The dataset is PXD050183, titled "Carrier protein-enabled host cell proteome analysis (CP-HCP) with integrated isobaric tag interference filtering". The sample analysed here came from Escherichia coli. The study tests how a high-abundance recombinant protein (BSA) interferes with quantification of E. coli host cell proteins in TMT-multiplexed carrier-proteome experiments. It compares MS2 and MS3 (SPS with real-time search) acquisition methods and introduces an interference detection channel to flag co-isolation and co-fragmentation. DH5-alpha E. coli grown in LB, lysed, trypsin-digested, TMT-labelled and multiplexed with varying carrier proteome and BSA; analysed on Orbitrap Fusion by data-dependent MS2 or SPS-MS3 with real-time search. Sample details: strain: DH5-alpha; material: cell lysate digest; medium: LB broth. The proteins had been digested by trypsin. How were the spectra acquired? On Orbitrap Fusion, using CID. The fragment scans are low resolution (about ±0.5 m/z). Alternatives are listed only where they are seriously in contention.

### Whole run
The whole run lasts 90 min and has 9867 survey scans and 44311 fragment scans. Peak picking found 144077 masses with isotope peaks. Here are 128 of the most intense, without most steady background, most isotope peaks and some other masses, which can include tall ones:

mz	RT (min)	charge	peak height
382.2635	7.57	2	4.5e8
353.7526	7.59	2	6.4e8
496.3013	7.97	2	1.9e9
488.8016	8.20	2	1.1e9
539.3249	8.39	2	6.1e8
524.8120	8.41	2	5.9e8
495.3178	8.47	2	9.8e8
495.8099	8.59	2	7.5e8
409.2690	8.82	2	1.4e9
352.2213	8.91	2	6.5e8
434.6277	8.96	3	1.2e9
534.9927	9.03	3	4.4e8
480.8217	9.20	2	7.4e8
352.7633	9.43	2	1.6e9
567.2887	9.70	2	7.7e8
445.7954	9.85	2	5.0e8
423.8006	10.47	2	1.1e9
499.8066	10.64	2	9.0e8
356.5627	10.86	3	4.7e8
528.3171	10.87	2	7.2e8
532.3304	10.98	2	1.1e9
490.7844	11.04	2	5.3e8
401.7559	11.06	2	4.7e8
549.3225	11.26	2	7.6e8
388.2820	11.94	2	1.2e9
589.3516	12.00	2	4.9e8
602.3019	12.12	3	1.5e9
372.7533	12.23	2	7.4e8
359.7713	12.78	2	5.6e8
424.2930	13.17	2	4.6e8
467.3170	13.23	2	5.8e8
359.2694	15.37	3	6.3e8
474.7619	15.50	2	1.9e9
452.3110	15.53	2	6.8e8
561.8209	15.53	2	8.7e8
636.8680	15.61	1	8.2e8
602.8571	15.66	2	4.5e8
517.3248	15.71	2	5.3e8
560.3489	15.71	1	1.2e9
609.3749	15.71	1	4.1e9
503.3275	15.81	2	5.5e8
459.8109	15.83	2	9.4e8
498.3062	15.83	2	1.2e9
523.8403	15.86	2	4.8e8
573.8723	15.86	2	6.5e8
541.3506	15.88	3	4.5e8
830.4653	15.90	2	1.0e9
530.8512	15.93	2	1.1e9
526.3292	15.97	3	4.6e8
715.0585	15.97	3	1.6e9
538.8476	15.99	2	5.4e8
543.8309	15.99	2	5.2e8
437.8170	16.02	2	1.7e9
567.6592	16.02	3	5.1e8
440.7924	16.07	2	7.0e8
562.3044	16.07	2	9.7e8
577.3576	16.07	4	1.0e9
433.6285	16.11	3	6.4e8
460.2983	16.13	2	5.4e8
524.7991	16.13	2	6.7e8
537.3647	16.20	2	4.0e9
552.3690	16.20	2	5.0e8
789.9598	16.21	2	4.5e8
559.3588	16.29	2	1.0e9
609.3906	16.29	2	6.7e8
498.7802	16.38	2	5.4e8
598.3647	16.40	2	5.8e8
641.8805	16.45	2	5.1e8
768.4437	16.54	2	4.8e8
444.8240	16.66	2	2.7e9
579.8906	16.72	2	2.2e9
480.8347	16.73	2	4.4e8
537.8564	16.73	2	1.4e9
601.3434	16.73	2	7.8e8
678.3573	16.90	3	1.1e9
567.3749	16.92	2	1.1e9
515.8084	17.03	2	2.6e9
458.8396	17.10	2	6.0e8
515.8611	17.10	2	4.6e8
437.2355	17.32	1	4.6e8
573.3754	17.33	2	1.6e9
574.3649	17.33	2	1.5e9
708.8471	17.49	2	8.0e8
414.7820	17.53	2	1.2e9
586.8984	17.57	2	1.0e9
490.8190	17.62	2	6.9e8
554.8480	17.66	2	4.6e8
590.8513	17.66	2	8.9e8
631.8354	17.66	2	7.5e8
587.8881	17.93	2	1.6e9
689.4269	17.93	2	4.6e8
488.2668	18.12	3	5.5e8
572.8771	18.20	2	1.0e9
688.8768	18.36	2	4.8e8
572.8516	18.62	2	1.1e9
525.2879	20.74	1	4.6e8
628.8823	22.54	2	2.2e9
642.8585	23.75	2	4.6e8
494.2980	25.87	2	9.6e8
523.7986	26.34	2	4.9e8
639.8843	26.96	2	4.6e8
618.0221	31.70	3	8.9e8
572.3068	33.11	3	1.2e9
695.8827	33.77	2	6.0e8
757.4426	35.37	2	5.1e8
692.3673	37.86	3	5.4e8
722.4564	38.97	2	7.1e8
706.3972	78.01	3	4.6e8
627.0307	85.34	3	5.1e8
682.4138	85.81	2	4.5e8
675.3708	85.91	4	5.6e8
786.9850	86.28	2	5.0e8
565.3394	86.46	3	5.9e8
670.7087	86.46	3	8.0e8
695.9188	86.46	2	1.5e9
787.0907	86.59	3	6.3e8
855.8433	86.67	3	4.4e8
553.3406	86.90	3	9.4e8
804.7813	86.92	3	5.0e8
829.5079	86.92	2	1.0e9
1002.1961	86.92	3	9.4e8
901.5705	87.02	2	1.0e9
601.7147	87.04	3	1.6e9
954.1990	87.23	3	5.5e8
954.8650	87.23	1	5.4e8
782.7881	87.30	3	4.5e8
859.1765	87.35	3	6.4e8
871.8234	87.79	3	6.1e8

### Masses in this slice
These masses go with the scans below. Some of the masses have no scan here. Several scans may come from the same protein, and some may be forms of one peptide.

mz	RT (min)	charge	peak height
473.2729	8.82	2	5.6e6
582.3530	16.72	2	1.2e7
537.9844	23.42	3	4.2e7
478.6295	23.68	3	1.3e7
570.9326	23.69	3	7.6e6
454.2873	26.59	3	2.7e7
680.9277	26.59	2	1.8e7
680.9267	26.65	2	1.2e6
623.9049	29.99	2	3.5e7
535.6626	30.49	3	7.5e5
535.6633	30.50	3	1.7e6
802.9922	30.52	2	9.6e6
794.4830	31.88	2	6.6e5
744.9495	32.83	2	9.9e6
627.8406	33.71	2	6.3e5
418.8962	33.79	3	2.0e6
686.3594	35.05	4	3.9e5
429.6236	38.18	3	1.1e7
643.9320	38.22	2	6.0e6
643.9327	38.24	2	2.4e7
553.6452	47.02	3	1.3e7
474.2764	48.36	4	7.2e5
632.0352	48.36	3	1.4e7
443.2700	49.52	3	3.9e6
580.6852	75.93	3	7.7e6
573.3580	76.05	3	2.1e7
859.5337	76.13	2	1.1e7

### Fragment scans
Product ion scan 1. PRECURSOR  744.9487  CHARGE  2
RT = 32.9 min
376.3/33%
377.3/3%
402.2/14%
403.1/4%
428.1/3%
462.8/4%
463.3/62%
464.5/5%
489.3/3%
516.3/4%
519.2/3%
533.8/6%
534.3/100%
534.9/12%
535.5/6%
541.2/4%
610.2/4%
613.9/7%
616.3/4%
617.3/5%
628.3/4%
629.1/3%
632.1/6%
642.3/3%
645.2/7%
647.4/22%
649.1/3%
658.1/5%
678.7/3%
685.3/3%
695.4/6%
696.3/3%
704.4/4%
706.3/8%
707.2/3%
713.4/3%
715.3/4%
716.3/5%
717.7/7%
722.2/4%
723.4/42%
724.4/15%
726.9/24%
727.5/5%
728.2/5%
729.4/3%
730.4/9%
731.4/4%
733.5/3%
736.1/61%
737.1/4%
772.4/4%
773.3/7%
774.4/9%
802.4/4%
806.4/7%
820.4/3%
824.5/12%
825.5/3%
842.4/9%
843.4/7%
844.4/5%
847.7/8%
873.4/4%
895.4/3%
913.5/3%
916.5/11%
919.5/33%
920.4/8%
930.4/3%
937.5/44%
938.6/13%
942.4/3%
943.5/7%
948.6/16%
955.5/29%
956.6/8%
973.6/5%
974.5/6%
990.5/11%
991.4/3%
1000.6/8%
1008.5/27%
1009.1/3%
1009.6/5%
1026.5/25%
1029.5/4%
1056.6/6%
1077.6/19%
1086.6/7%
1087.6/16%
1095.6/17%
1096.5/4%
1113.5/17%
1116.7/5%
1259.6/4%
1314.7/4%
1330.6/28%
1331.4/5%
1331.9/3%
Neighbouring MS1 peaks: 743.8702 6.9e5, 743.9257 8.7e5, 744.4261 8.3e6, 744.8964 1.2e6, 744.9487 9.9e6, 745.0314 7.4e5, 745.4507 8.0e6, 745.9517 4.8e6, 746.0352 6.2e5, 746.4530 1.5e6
Peptide: INALETVTIASK[TMT6plex]
Assignment confidence: 99%
Other candidates: n/a
Peak annotations:
376.3,y1
463.3,y2
534.3,y3
647.4,y4
948.6,y7
1077.6,y8
541.2,b5
642.3,b6
842.4,b8
955.5,b9
1026.5,b10
1113.5,b11
516.3,y3-18
730.4,y5-18
723.4,b7-18
824.5,b8-18
937.5,b9-18
1008.5,b10-18
1095.6,b11-18
713.4,a7
736.1,precursor-18(2+)
377.3,y1 isotope
464.5,y2 isotope
825.5,b8-18 isotope
938.6,b9-18 isotope
956.6,b9 isotope

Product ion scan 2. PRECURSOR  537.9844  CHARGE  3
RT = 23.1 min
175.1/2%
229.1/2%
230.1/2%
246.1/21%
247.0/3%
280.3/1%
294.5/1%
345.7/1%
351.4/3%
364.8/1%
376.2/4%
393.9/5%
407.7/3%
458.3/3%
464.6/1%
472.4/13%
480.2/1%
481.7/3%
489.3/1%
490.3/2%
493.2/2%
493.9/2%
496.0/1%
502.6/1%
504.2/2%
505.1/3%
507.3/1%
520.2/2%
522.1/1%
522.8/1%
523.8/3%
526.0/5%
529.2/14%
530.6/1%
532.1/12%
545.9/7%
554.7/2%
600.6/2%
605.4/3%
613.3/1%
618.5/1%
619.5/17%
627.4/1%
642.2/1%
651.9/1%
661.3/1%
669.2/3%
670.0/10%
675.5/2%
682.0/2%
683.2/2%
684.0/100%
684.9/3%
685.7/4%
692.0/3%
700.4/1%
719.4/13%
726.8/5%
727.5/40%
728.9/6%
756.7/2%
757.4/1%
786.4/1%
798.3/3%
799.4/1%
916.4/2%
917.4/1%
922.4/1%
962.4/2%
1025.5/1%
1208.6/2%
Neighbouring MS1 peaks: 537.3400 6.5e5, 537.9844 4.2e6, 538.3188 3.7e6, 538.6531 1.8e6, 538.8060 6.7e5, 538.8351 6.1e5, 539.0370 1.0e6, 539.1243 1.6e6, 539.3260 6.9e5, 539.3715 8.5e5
Peptide: [TMT6plex]-K[TMT6plex]NIEFFEAR
Assignment confidence: 99%
Other candidates: n/a
Peak annotations:
175.1,y1
246.1,y2
669.2,y5
798.3,y6
351.4,b2(2+)
407.7,b3(2+)
472.4,b4(2+)
545.9,b5(2+)
619.5,b6(2+)
684.0,b7(2+)
719.4,b8(2+)
532.1,precursor-18(3+)
799.4,y6 isotope

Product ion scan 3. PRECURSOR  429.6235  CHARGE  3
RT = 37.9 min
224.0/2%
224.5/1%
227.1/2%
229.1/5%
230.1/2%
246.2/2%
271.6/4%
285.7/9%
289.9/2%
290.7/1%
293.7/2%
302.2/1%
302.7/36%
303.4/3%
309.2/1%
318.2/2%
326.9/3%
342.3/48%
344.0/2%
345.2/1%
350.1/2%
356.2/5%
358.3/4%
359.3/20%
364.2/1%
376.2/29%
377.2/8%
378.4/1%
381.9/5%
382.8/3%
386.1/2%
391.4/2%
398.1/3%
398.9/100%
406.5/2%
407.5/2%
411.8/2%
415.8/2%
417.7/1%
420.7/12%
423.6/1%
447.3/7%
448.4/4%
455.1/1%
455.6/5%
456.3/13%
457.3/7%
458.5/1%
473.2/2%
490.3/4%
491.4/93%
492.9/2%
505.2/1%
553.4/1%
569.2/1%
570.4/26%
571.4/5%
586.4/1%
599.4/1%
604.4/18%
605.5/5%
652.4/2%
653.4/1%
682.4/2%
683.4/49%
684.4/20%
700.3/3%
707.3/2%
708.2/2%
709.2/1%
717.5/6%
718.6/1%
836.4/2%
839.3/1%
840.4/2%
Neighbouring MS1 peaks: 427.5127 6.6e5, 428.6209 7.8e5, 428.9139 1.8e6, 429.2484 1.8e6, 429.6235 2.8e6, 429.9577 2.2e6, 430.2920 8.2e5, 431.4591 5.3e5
Peptide: [TMT6plex]-QVILLDK[TMT6plex]
Assignment confidence: 99%
Other candidates: n/a
Peak annotations:
376.2,y1
491.4,y2
246.2,y2(2+)
604.4,y3
302.7,y3(2+)
717.5,y4
359.3,y4(2+)
570.4,b3
285.7,b3(2+)
683.4,b4
342.3,b4(2+)
398.9,b5(2+)
447.3,b6-18(2+)
456.3,b6(2+) or y6-18(2+)
377.2,y1 isotope
571.4,b3 isotope
605.5,y3 isotope
684.4,b4 isotope
718.6,y4 isotope

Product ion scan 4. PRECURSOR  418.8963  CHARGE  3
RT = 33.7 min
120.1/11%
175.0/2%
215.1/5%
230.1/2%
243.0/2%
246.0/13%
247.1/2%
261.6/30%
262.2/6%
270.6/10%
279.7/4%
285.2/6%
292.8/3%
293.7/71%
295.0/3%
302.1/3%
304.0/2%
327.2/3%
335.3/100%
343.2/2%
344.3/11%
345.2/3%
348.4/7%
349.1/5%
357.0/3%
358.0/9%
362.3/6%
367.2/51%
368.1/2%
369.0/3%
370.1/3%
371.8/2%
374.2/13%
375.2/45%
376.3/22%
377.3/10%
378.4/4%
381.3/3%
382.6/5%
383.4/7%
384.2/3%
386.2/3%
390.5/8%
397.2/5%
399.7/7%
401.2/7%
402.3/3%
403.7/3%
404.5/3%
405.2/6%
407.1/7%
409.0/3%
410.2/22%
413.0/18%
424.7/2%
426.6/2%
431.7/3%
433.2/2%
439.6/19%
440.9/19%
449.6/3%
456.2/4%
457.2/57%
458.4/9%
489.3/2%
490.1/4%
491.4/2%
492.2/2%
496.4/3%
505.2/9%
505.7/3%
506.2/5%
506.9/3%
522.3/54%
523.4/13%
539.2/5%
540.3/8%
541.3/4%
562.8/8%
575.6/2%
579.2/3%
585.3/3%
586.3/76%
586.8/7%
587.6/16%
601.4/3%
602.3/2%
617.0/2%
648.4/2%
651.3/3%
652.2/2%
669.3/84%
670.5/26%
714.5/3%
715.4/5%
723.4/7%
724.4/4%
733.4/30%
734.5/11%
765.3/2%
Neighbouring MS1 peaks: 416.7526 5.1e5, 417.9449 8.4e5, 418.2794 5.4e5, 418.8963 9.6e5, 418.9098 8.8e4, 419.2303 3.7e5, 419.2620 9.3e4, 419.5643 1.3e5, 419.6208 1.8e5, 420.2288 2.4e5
Relative to scan 2, this peptide measures about 357.26 Da lighter. Recurring here: that scan's y1, y2 and y5. Moved by the same mass, divided by the ion's charge: that scan's b4(2+) to 293.7 (b3(2+) here), b5(2+) to 367.2 (b4(2+) here), b6(2+) to 440.9 (b5(2+) here).
Peptide: [TMT6plex]-NIEFFEAR
Assignment confidence: 99%
Other candidates: n/a
Peak annotations:
175.0,y1
246.0,y2
375.2,y3
522.3,y4
261.6,y4(2+)
669.3,y5
335.3,y5(2+)
344.3,b1
457.2,b2
586.3,b3
293.7,b3(2+)
733.4,b4
367.2,b4(2+)
440.9,b5(2+)
505.2,b6(2+) or y4-17
413.0,precursor-18(3+)
120.1,F immonium
458.4,b2 isotope
523.4,y4 isotope
670.5,y5 isotope
734.5,b4 isotope

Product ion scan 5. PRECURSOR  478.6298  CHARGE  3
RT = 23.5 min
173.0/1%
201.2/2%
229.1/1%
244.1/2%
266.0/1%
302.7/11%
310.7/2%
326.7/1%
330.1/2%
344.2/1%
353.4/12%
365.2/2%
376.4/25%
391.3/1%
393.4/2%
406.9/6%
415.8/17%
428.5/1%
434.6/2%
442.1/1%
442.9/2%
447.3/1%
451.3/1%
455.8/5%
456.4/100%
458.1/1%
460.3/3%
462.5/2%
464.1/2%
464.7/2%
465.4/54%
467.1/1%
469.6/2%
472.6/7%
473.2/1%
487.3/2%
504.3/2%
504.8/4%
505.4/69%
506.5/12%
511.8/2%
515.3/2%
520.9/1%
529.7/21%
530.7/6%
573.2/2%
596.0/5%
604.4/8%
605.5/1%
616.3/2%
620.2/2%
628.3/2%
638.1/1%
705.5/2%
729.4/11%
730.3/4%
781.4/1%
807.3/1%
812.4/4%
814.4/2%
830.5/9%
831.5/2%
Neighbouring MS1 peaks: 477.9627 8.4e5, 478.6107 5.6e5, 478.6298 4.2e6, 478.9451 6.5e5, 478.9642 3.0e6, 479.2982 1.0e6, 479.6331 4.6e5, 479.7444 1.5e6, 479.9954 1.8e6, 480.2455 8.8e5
Peptide: [TMT6plex]-M[Oxidation]QVILLDK[TMT6plex]
Assignment confidence: 25%
Other candidates: n/a
Peak annotations:
376.4,y1
465.4,y6(2+)
505.4,b2
456.4,y6-18(2+)
302.7,y3(2+) or b3(2+)
415.8,y5(2+) or b5(2+)
529.7,y7(2+) or b7(2+)
830.5,b5 or y5
506.5,b2 isotope

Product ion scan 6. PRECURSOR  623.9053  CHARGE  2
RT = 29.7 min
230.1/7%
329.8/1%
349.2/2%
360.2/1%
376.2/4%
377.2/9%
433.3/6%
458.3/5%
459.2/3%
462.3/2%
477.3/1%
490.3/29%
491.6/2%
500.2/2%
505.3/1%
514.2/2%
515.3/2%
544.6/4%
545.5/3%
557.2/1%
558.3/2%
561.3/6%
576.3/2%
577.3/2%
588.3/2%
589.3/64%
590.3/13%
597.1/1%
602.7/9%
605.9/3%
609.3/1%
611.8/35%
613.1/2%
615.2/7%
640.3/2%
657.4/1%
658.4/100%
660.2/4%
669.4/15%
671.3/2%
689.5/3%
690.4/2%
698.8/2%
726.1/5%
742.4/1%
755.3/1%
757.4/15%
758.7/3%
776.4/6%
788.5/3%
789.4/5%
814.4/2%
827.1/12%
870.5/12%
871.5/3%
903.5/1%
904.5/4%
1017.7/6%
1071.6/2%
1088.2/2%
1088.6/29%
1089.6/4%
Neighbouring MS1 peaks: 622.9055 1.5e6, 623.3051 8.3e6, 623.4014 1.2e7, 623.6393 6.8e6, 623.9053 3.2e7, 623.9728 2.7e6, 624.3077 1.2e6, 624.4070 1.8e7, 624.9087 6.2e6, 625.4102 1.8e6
Peptide: [TMT6plex]-FLVPQGK[TMT6plex]
Assignment confidence: 99%
Other candidates: n/a
Peak annotations:
376.2,y1
433.3,y2
658.4,y4
757.4,y5
870.5,y6
377.2,b1
490.3,b2
589.3,b3
814.4,b5
871.5,b6
669.4,b4-17
349.2,a1
590.3,b3 isotope

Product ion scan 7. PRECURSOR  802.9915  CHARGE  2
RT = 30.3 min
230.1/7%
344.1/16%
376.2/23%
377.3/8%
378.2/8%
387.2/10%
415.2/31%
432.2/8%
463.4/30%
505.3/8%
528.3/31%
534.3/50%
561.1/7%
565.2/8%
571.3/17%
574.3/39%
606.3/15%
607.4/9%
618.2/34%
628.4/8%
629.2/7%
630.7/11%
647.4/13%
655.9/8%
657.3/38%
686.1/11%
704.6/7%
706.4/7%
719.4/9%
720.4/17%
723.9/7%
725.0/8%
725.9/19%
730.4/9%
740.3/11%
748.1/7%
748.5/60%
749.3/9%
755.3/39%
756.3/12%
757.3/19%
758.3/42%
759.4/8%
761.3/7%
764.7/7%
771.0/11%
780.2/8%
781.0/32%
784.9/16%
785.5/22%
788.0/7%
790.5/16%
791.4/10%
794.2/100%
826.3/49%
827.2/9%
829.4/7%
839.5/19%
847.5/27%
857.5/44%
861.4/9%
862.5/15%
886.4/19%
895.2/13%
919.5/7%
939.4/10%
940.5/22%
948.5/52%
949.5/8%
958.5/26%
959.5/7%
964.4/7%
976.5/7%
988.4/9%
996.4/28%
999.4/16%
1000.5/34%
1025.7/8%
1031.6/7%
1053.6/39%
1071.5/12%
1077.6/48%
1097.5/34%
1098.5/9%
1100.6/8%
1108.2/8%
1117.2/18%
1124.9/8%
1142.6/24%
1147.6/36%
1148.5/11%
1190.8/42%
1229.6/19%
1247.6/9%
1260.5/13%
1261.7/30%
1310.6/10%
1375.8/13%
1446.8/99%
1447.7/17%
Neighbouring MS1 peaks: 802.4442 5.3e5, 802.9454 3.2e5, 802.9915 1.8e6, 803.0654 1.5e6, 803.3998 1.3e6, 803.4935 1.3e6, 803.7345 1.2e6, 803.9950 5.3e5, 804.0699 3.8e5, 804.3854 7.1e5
Relative to scan 1, the neutral mass is about 116.09 Da heavier. The peaks in common include that scan's y1, y2, y3, y4, y7 and y8. Moved by the same mass: that scan's b5 to 657.3 (b4 here), b6 to 758.3 (b5 here), b8 to 958.5 (b7 here), b9 to 1071.5 (b8 here), b10 to 1142.6 (b9 here).
Peptide: [TMT6plex]-NALETVTIASK[TMT6plex]
Assignment confidence: 99%
Other candidates: n/a
Peak annotations:
376.2,y1
463.4,y2
534.3,y3
647.4,y4
748.5,y5
847.5,y6
948.5,y7
1077.6,y8
1190.8,y9
1261.7,y10
344.1,b1
415.2,b2
528.3,b3
657.3,b4
758.3,b5
857.5,b6
958.5,b7
1071.5,b8
1142.6,b9
1229.6,b10
740.3,b5-18
839.5,b6-18
940.5,b7-18
1053.6,b8-18
387.2,a2
730.4,y5-18 or a5
794.2,precursor-18(2+)
377.3,y1 isotope
759.4,b5 isotope
949.5,y7 isotope
959.5,b7 isotope

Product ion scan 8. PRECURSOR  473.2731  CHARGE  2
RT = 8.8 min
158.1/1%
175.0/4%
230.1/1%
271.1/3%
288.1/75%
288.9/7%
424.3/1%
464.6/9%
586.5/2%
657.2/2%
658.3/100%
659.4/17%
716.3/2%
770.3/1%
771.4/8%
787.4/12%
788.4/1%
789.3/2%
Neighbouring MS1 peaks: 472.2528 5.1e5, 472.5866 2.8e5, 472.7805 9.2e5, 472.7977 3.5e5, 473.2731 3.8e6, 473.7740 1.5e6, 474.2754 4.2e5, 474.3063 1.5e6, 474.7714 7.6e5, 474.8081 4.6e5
Peptide: [TMT6plex]-GAANDLR
Assignment confidence: 95%
Other candidates: n/a
Peak annotations:
175.0,y1
288.1,y2
658.3,b5
771.4,b6
271.1,y2-17
464.6,precursor-18(2+)

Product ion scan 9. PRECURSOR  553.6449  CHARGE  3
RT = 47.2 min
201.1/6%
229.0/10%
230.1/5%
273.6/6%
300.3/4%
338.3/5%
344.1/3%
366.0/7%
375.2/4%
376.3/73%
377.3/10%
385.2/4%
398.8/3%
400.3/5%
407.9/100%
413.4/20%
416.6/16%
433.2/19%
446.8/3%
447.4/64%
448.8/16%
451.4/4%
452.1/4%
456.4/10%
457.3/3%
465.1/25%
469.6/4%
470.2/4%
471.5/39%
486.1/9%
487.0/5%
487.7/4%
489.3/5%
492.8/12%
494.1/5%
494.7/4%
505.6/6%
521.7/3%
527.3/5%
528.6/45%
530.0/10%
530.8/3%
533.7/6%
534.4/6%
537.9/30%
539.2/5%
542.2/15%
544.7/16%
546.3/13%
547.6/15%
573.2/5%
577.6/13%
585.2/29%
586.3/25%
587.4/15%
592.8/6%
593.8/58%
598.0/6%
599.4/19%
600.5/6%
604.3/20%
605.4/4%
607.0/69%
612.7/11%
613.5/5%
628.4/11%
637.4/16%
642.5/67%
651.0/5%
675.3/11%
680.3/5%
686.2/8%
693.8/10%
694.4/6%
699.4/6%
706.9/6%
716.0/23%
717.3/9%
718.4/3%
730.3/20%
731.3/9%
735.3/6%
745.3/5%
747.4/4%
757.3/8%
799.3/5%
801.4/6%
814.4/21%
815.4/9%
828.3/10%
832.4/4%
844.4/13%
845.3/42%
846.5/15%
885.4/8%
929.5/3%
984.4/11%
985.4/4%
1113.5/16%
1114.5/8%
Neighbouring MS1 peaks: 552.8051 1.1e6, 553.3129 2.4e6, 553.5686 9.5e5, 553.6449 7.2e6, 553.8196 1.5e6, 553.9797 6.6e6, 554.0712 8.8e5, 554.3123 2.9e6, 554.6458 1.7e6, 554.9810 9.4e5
Peptide: DIADAVTAAGVEVAK[TMT6plex]
Assignment confidence: 99%
Other candidates: n/a
Peak annotations:
376.3,y1
447.4,y2
546.3,y3
675.3,y4
537.9,y9(2+)
716.0,y13(2+)
229.0,b2
300.3,b3
486.1,b5
585.2,b6
686.2,b7
757.3,b8
828.3,b9
885.4,b10
984.4,b11
492.8,b11(2+)
1113.5,b12
607.0,b13(2+)
642.5,b14(2+)
814.4,y6-17
201.1,a2
377.3,y1 isotope
815.4,y6-17 isotope
985.4,b11 isotope
1114.5,b12 isotope

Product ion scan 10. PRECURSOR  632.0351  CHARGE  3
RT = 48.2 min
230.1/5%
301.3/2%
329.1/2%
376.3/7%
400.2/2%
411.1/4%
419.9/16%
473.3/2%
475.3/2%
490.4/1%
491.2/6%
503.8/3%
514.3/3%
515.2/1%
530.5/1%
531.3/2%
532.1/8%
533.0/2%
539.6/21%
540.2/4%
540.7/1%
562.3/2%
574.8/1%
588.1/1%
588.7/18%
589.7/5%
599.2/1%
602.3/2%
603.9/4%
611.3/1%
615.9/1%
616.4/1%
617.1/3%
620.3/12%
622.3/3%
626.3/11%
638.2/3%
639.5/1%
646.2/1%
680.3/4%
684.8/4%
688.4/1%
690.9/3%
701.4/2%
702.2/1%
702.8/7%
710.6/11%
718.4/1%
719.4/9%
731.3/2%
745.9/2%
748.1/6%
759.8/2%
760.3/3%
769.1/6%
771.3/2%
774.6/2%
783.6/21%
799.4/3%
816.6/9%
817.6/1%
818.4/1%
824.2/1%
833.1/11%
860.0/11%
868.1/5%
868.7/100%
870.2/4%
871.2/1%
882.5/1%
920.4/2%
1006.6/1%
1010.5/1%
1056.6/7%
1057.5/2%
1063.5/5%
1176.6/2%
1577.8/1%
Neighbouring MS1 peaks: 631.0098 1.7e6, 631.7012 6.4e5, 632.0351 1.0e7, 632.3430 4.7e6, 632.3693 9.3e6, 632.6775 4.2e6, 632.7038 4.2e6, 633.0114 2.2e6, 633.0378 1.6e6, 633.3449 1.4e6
Peptide: [TMT6plex]-VANLGSLGDQVNVK[TMT6plex], carrying a sodium ion in place of a proton (+21.982 Da) at an undetermined site
Assignment confidence: 90%
Other candidates: n/a
Peak annotations:
376.3,y1
816.6,y5
690.9,y11(2+)
748.1,y12(2+)
783.6,y13(2+)
514.3,b3
539.6,b9(2+)
603.9,b10(2+)
710.6,b12(2+)
301.3,a1
626.3,precursor-18(3+)
515.2,b3 isotope
817.6,y5 isotope

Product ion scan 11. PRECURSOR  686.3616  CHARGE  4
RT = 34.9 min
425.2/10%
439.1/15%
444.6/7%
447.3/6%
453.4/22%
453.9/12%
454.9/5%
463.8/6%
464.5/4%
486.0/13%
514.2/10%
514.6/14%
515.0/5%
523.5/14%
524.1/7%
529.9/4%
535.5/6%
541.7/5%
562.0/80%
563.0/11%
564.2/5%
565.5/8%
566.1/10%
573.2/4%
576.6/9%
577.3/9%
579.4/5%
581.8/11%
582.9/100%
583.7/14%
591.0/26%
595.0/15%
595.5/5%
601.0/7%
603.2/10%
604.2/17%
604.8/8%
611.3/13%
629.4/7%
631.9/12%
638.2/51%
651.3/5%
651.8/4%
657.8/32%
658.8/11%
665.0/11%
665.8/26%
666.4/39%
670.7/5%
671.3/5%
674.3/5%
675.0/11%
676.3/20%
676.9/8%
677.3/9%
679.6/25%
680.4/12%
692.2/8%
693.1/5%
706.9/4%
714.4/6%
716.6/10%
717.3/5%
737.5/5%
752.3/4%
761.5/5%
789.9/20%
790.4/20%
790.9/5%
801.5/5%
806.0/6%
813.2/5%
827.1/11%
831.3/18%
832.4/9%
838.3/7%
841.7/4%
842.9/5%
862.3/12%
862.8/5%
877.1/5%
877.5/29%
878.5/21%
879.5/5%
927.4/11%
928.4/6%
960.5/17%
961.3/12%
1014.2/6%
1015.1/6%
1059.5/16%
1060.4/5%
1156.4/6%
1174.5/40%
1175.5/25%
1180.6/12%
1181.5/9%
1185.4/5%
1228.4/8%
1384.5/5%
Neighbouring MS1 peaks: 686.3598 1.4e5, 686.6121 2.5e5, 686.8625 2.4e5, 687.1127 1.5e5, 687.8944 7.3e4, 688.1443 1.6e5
Peptide: [TMT6plex]-SFLDK[TMT6plex]DGHPIDVEDINDQAR
Assignment confidence: 99%
Other candidates: n/a
Peak annotations:
603.2,y5
831.3,y7
960.5,y8
1059.5,y9
1174.5,y10
761.5,y13(2+)
789.9,y14(2+)
565.5,y15(3+)
464.5,b2
582.9,b6(2+)
611.3,b7(2+)
562.0,b11(3+)
638.2,b13(3+)
1014.2,b14(2+)
832.4,y7 isotope
961.3,y8 isotope
1060.4,y9 isotope
1175.5,y10 isotope

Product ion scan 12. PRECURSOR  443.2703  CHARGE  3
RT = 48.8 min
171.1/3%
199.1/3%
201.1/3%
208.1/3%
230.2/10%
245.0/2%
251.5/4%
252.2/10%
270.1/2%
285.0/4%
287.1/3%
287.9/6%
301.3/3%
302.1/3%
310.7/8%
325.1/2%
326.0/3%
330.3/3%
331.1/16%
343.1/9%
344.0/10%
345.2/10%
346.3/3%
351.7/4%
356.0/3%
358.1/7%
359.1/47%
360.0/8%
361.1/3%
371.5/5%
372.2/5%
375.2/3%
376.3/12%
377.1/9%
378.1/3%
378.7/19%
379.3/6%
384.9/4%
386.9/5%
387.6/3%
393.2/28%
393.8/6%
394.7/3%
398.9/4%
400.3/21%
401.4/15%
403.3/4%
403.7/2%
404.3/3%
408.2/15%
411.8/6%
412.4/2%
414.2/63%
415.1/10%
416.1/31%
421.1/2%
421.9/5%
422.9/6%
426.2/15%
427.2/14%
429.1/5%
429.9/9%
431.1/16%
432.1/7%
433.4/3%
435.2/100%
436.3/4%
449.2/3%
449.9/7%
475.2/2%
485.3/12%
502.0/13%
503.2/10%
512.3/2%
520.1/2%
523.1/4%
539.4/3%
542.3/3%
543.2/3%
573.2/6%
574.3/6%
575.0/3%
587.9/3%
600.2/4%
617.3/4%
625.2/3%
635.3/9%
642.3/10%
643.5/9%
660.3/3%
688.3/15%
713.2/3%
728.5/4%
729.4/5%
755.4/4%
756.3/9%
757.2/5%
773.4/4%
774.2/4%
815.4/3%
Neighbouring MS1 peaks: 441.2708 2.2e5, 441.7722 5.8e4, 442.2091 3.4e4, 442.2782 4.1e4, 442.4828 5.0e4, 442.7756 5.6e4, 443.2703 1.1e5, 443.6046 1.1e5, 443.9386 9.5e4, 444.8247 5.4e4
Peptide: [TMT6plex]-LAEVLAAANAR
Assignment confidence: 98%
Other candidates: n/a
Peak annotations:
431.1,y4
502.0,y5
573.2,y6
344.0,y7(2+)
393.2,y8(2+)
414.2,b2
642.3,b4
755.4,b5
378.7,b5(2+)
343.1,b1 or y3-17
415.1,b2 isotope

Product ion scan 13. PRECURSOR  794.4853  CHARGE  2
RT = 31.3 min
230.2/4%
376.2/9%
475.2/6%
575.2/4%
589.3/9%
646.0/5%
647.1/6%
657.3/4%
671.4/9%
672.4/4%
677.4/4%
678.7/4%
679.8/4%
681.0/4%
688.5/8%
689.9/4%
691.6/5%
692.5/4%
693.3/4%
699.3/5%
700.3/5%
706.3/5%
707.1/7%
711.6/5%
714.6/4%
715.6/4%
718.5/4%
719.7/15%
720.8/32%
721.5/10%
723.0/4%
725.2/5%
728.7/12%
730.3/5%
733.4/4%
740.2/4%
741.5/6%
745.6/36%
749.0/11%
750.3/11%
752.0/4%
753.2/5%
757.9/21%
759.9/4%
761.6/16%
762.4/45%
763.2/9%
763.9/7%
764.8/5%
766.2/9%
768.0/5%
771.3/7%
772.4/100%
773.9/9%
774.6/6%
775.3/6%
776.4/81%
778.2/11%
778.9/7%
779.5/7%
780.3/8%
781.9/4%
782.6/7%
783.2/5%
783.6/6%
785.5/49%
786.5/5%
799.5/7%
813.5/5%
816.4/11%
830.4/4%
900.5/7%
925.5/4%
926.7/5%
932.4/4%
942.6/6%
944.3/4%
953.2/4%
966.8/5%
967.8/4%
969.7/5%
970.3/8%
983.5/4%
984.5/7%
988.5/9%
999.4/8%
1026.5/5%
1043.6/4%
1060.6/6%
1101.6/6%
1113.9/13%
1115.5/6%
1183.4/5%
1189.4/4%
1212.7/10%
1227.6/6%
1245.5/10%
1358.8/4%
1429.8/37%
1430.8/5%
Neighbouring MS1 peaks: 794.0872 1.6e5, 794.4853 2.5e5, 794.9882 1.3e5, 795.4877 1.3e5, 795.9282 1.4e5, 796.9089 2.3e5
Peptide: [TMT6plex]-LGSLGDQVNVK[TMT6plex]
Assignment confidence: 99%
Other candidates: n/a
Peak annotations:
376.2,y1
475.2,y2
589.3,y3
688.5,y4
816.4,y5
988.5,y7
1101.6,y8
1245.5,y10
657.3,b5
772.4,b6
900.5,b7
999.4,b8
1212.7,b10
671.4,y4-17
799.5,y5-17
1227.6,y10-18
785.5,precursor-18(2+)
672.4,y4-17 isotope

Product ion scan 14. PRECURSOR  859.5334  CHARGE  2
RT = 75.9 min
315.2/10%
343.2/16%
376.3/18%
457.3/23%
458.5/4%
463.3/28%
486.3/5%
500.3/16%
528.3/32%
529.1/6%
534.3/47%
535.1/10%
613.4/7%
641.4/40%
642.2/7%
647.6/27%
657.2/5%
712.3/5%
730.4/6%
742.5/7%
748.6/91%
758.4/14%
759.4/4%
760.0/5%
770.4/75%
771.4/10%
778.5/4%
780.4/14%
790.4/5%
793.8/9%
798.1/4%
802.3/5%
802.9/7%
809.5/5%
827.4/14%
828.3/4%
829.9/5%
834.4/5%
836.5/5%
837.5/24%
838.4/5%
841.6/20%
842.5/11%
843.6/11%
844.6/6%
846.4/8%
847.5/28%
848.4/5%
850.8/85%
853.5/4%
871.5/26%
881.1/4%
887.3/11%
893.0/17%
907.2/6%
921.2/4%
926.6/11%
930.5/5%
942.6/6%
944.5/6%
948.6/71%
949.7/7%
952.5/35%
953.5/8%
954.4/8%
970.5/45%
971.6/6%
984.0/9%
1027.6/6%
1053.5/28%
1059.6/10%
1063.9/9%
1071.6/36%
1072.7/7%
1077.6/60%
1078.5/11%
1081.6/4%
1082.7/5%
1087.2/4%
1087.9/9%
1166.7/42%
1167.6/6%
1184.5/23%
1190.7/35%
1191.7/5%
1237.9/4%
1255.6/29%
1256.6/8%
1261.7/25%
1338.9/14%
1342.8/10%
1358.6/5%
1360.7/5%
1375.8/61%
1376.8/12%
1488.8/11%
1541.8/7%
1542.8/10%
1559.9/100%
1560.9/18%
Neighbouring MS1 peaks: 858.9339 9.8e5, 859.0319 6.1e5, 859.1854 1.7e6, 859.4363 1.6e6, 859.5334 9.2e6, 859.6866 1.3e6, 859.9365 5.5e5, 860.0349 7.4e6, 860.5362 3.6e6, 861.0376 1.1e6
Compared with scan 1, the neutral mass is about 229.17 Da heavier. Shared peaks include that scan's y1, y2, y3, y4, y7 and y8. Shifted by that mass: scan 1's b5 to 770.4, b6 to 871.5, b8 to 1071.6, b10 to 1255.6, b11 to 1342.8.
Peptide: [TMT6plex]-INALETVTIASK[TMT6plex]
Assignment confidence: 99%
Other candidates: n/a
Peak annotations:
376.3,y1
463.3,y2
534.3,y3
647.6,y4
748.6,y5
847.5,y6
948.6,y7
1077.6,y8
1190.7,y9
1261.7,y10
1375.8,y11
343.2,b1
457.3,b2
528.3,b3
641.4,b4
770.4,b5
871.5,b6
970.5,b7
1071.6,b8
1255.6,b10
1342.8,b11
730.4,y5-18
930.5,y7-18
1059.6,y8-18
853.5,b6-18
952.5,b7-18
1053.5,b8-18
1166.7,b9-18
315.2,a1
500.3,a3
613.4,a4
742.5,a5
942.6,a7
850.8,precursor-18(2+)
535.1,y3 isotope
642.2,b4 isotope
771.4,b5 isotope
848.4,y6 isotope
949.7,y7 isotope
971.6,b7 isotope
1072.7,b8 isotope
1078.5,y8 isotope
1191.7,y9 isotope
1256.6,b10 isotope
1376.8,y11 isotope

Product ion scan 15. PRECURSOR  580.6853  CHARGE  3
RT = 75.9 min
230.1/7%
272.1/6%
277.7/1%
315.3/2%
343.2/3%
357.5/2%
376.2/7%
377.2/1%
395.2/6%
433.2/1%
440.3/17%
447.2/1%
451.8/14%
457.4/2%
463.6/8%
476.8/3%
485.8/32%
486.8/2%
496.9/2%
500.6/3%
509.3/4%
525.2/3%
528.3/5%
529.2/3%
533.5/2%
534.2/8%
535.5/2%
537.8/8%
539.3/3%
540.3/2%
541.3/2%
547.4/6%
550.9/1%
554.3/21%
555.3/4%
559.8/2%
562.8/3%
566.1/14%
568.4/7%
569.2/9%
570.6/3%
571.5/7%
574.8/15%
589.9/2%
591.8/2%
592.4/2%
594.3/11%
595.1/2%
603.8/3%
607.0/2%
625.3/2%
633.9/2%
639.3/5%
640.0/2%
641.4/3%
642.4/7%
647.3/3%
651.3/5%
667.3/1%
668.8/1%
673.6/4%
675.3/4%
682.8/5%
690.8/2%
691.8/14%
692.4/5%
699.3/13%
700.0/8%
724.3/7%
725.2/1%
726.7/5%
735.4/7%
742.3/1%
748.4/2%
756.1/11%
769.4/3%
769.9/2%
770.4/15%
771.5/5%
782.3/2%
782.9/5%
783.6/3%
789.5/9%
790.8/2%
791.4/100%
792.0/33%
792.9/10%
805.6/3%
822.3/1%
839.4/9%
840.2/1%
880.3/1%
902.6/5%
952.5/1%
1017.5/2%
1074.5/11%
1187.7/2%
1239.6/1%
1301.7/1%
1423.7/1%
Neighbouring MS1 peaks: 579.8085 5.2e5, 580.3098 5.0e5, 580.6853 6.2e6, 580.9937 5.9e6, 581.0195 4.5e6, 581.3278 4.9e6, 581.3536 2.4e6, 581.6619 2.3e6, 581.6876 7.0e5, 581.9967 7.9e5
Against scan 14, this peptide measures about 21.98 Da heavier. Shared peaks include that scan's b1, b3, b4, y1, y3 and y4.
Peptide: [TMT6plex]-INALETVTIASK[TMT6plex] with a sodium ion in place of a proton (+21.982 Da); the site is not settled
Assignment confidence: 90%
Other candidates: n/a
Peak annotations:
376.2,y1
534.2,y3
647.3,y4
642.4,y10(2+)
699.3,y11(2+)
343.2,b1
528.3,b3
641.4,b4
496.9,b7(2+)
547.4,b8(2+)
603.8,b9(2+)
639.3,b10(2+)
682.8,b11(2+)
440.3,b2-17
574.8,precursor-18(3+)
377.2,y1 isotope

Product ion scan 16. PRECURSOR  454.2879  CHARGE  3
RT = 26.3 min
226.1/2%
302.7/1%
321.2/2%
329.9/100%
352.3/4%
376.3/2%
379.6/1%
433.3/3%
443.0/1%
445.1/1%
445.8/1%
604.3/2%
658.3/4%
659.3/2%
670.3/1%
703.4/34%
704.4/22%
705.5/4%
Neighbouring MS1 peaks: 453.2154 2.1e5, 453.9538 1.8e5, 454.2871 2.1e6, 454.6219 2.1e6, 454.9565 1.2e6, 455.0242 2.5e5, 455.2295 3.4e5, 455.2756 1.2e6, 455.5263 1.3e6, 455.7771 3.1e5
Compared with scan 6, the neutral mass is about 114.05 Da heavier. Recurring here: that scan's y2 and y4. Shifted by that mass: that scan's b2 to 604.3 (b3 here), b3 to 703.4 (b4 here).
Peptide: [TMT6plex]-NFLVPQGK[TMT6plex]
Assignment confidence: 98%
Other candidates: n/a
Peak annotations:
433.3,y2
658.3,y4
329.9,y4(2+)
604.3,b3
703.4,b4
352.3,b4(2+)
659.3,y4 isotope

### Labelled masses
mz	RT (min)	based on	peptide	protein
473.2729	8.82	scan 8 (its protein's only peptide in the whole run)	[TMT6plex]-GAANDLR	yjeI (rests on one peptide)
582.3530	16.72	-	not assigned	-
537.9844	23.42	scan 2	[TMT6plex]-K[TMT6plex]NIEFFEAR	rplI
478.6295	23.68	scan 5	[TMT6plex]-M[Oxidation]QVILLDK[TMT6plex] (only a guess)	rplI, if the peptide is right
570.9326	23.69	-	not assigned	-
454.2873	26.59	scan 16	[TMT6plex]-NFLVPQGK[TMT6plex]	rplI
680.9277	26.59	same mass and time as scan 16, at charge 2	[TMT6plex]-NFLVPQGK[TMT6plex]	rplI
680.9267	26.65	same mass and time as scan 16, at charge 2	[TMT6plex]-NFLVPQGK[TMT6plex]	rplI
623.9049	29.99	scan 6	[TMT6plex]-FLVPQGK[TMT6plex]	rplI
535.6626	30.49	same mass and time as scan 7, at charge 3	[TMT6plex]-NALETVTIASK[TMT6plex]	rplI
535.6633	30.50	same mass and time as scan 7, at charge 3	[TMT6plex]-NALETVTIASK[TMT6plex]	rplI
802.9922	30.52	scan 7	[TMT6plex]-NALETVTIASK[TMT6plex]	rplI
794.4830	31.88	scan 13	[TMT6plex]-LGSLGDQVNVK[TMT6plex]	rplI
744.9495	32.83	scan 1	INALETVTIASK[TMT6plex]	rplI
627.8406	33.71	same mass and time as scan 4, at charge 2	[TMT6plex]-NIEFFEAR	rplI
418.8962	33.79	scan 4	[TMT6plex]-NIEFFEAR	rplI
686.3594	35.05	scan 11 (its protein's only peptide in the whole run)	[TMT6plex]-SFLDK[TMT6plex]DGHPIDVEDINDQAR	ybjD (rests on one peptide)
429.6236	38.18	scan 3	[TMT6plex]-QVILLDK[TMT6plex]	rplI
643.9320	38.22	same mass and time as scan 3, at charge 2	[TMT6plex]-QVILLDK[TMT6plex]	rplI
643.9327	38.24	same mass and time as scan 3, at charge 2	[TMT6plex]-QVILLDK[TMT6plex]	rplI
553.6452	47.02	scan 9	DIADAVTAAGVEVAK[TMT6plex]	rplI
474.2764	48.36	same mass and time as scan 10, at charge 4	[TMT6plex]-VANLGSLGDQVNVK[TMT6plex] with a sodium ion in place of a proton (+21.982 Da); the site is not settled	rplI
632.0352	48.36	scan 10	[TMT6plex]-VANLGSLGDQVNVK[TMT6plex] with a sodium ion in place of a proton (+21.982 Da); the site is not settled	rplI
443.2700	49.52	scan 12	[TMT6plex]-LAEVLAAANAR	rplI
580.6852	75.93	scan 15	[TMT6plex]-INALETVTIASK[TMT6plex] plus a sodium ion in place of a proton (+21.982 Da), site not determined	rplI
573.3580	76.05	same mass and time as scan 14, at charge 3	[TMT6plex]-INALETVTIASK[TMT6plex]	rplI
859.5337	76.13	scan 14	[TMT6plex]-INALETVTIASK[TMT6plex]	rplI

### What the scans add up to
- Scans 1, 2, 3, 4, 6, 7, 9, 10, 12, 13, 14, 15 and 16: 11 peptides of Large ribosomal subunit protein bL9 (rplI, P0A7R3). These scans cover residues 2-22, 28-35, 42-50, 58-68, 72-83 and 98-112 of its 149 residues. Scan 5 may belong here too.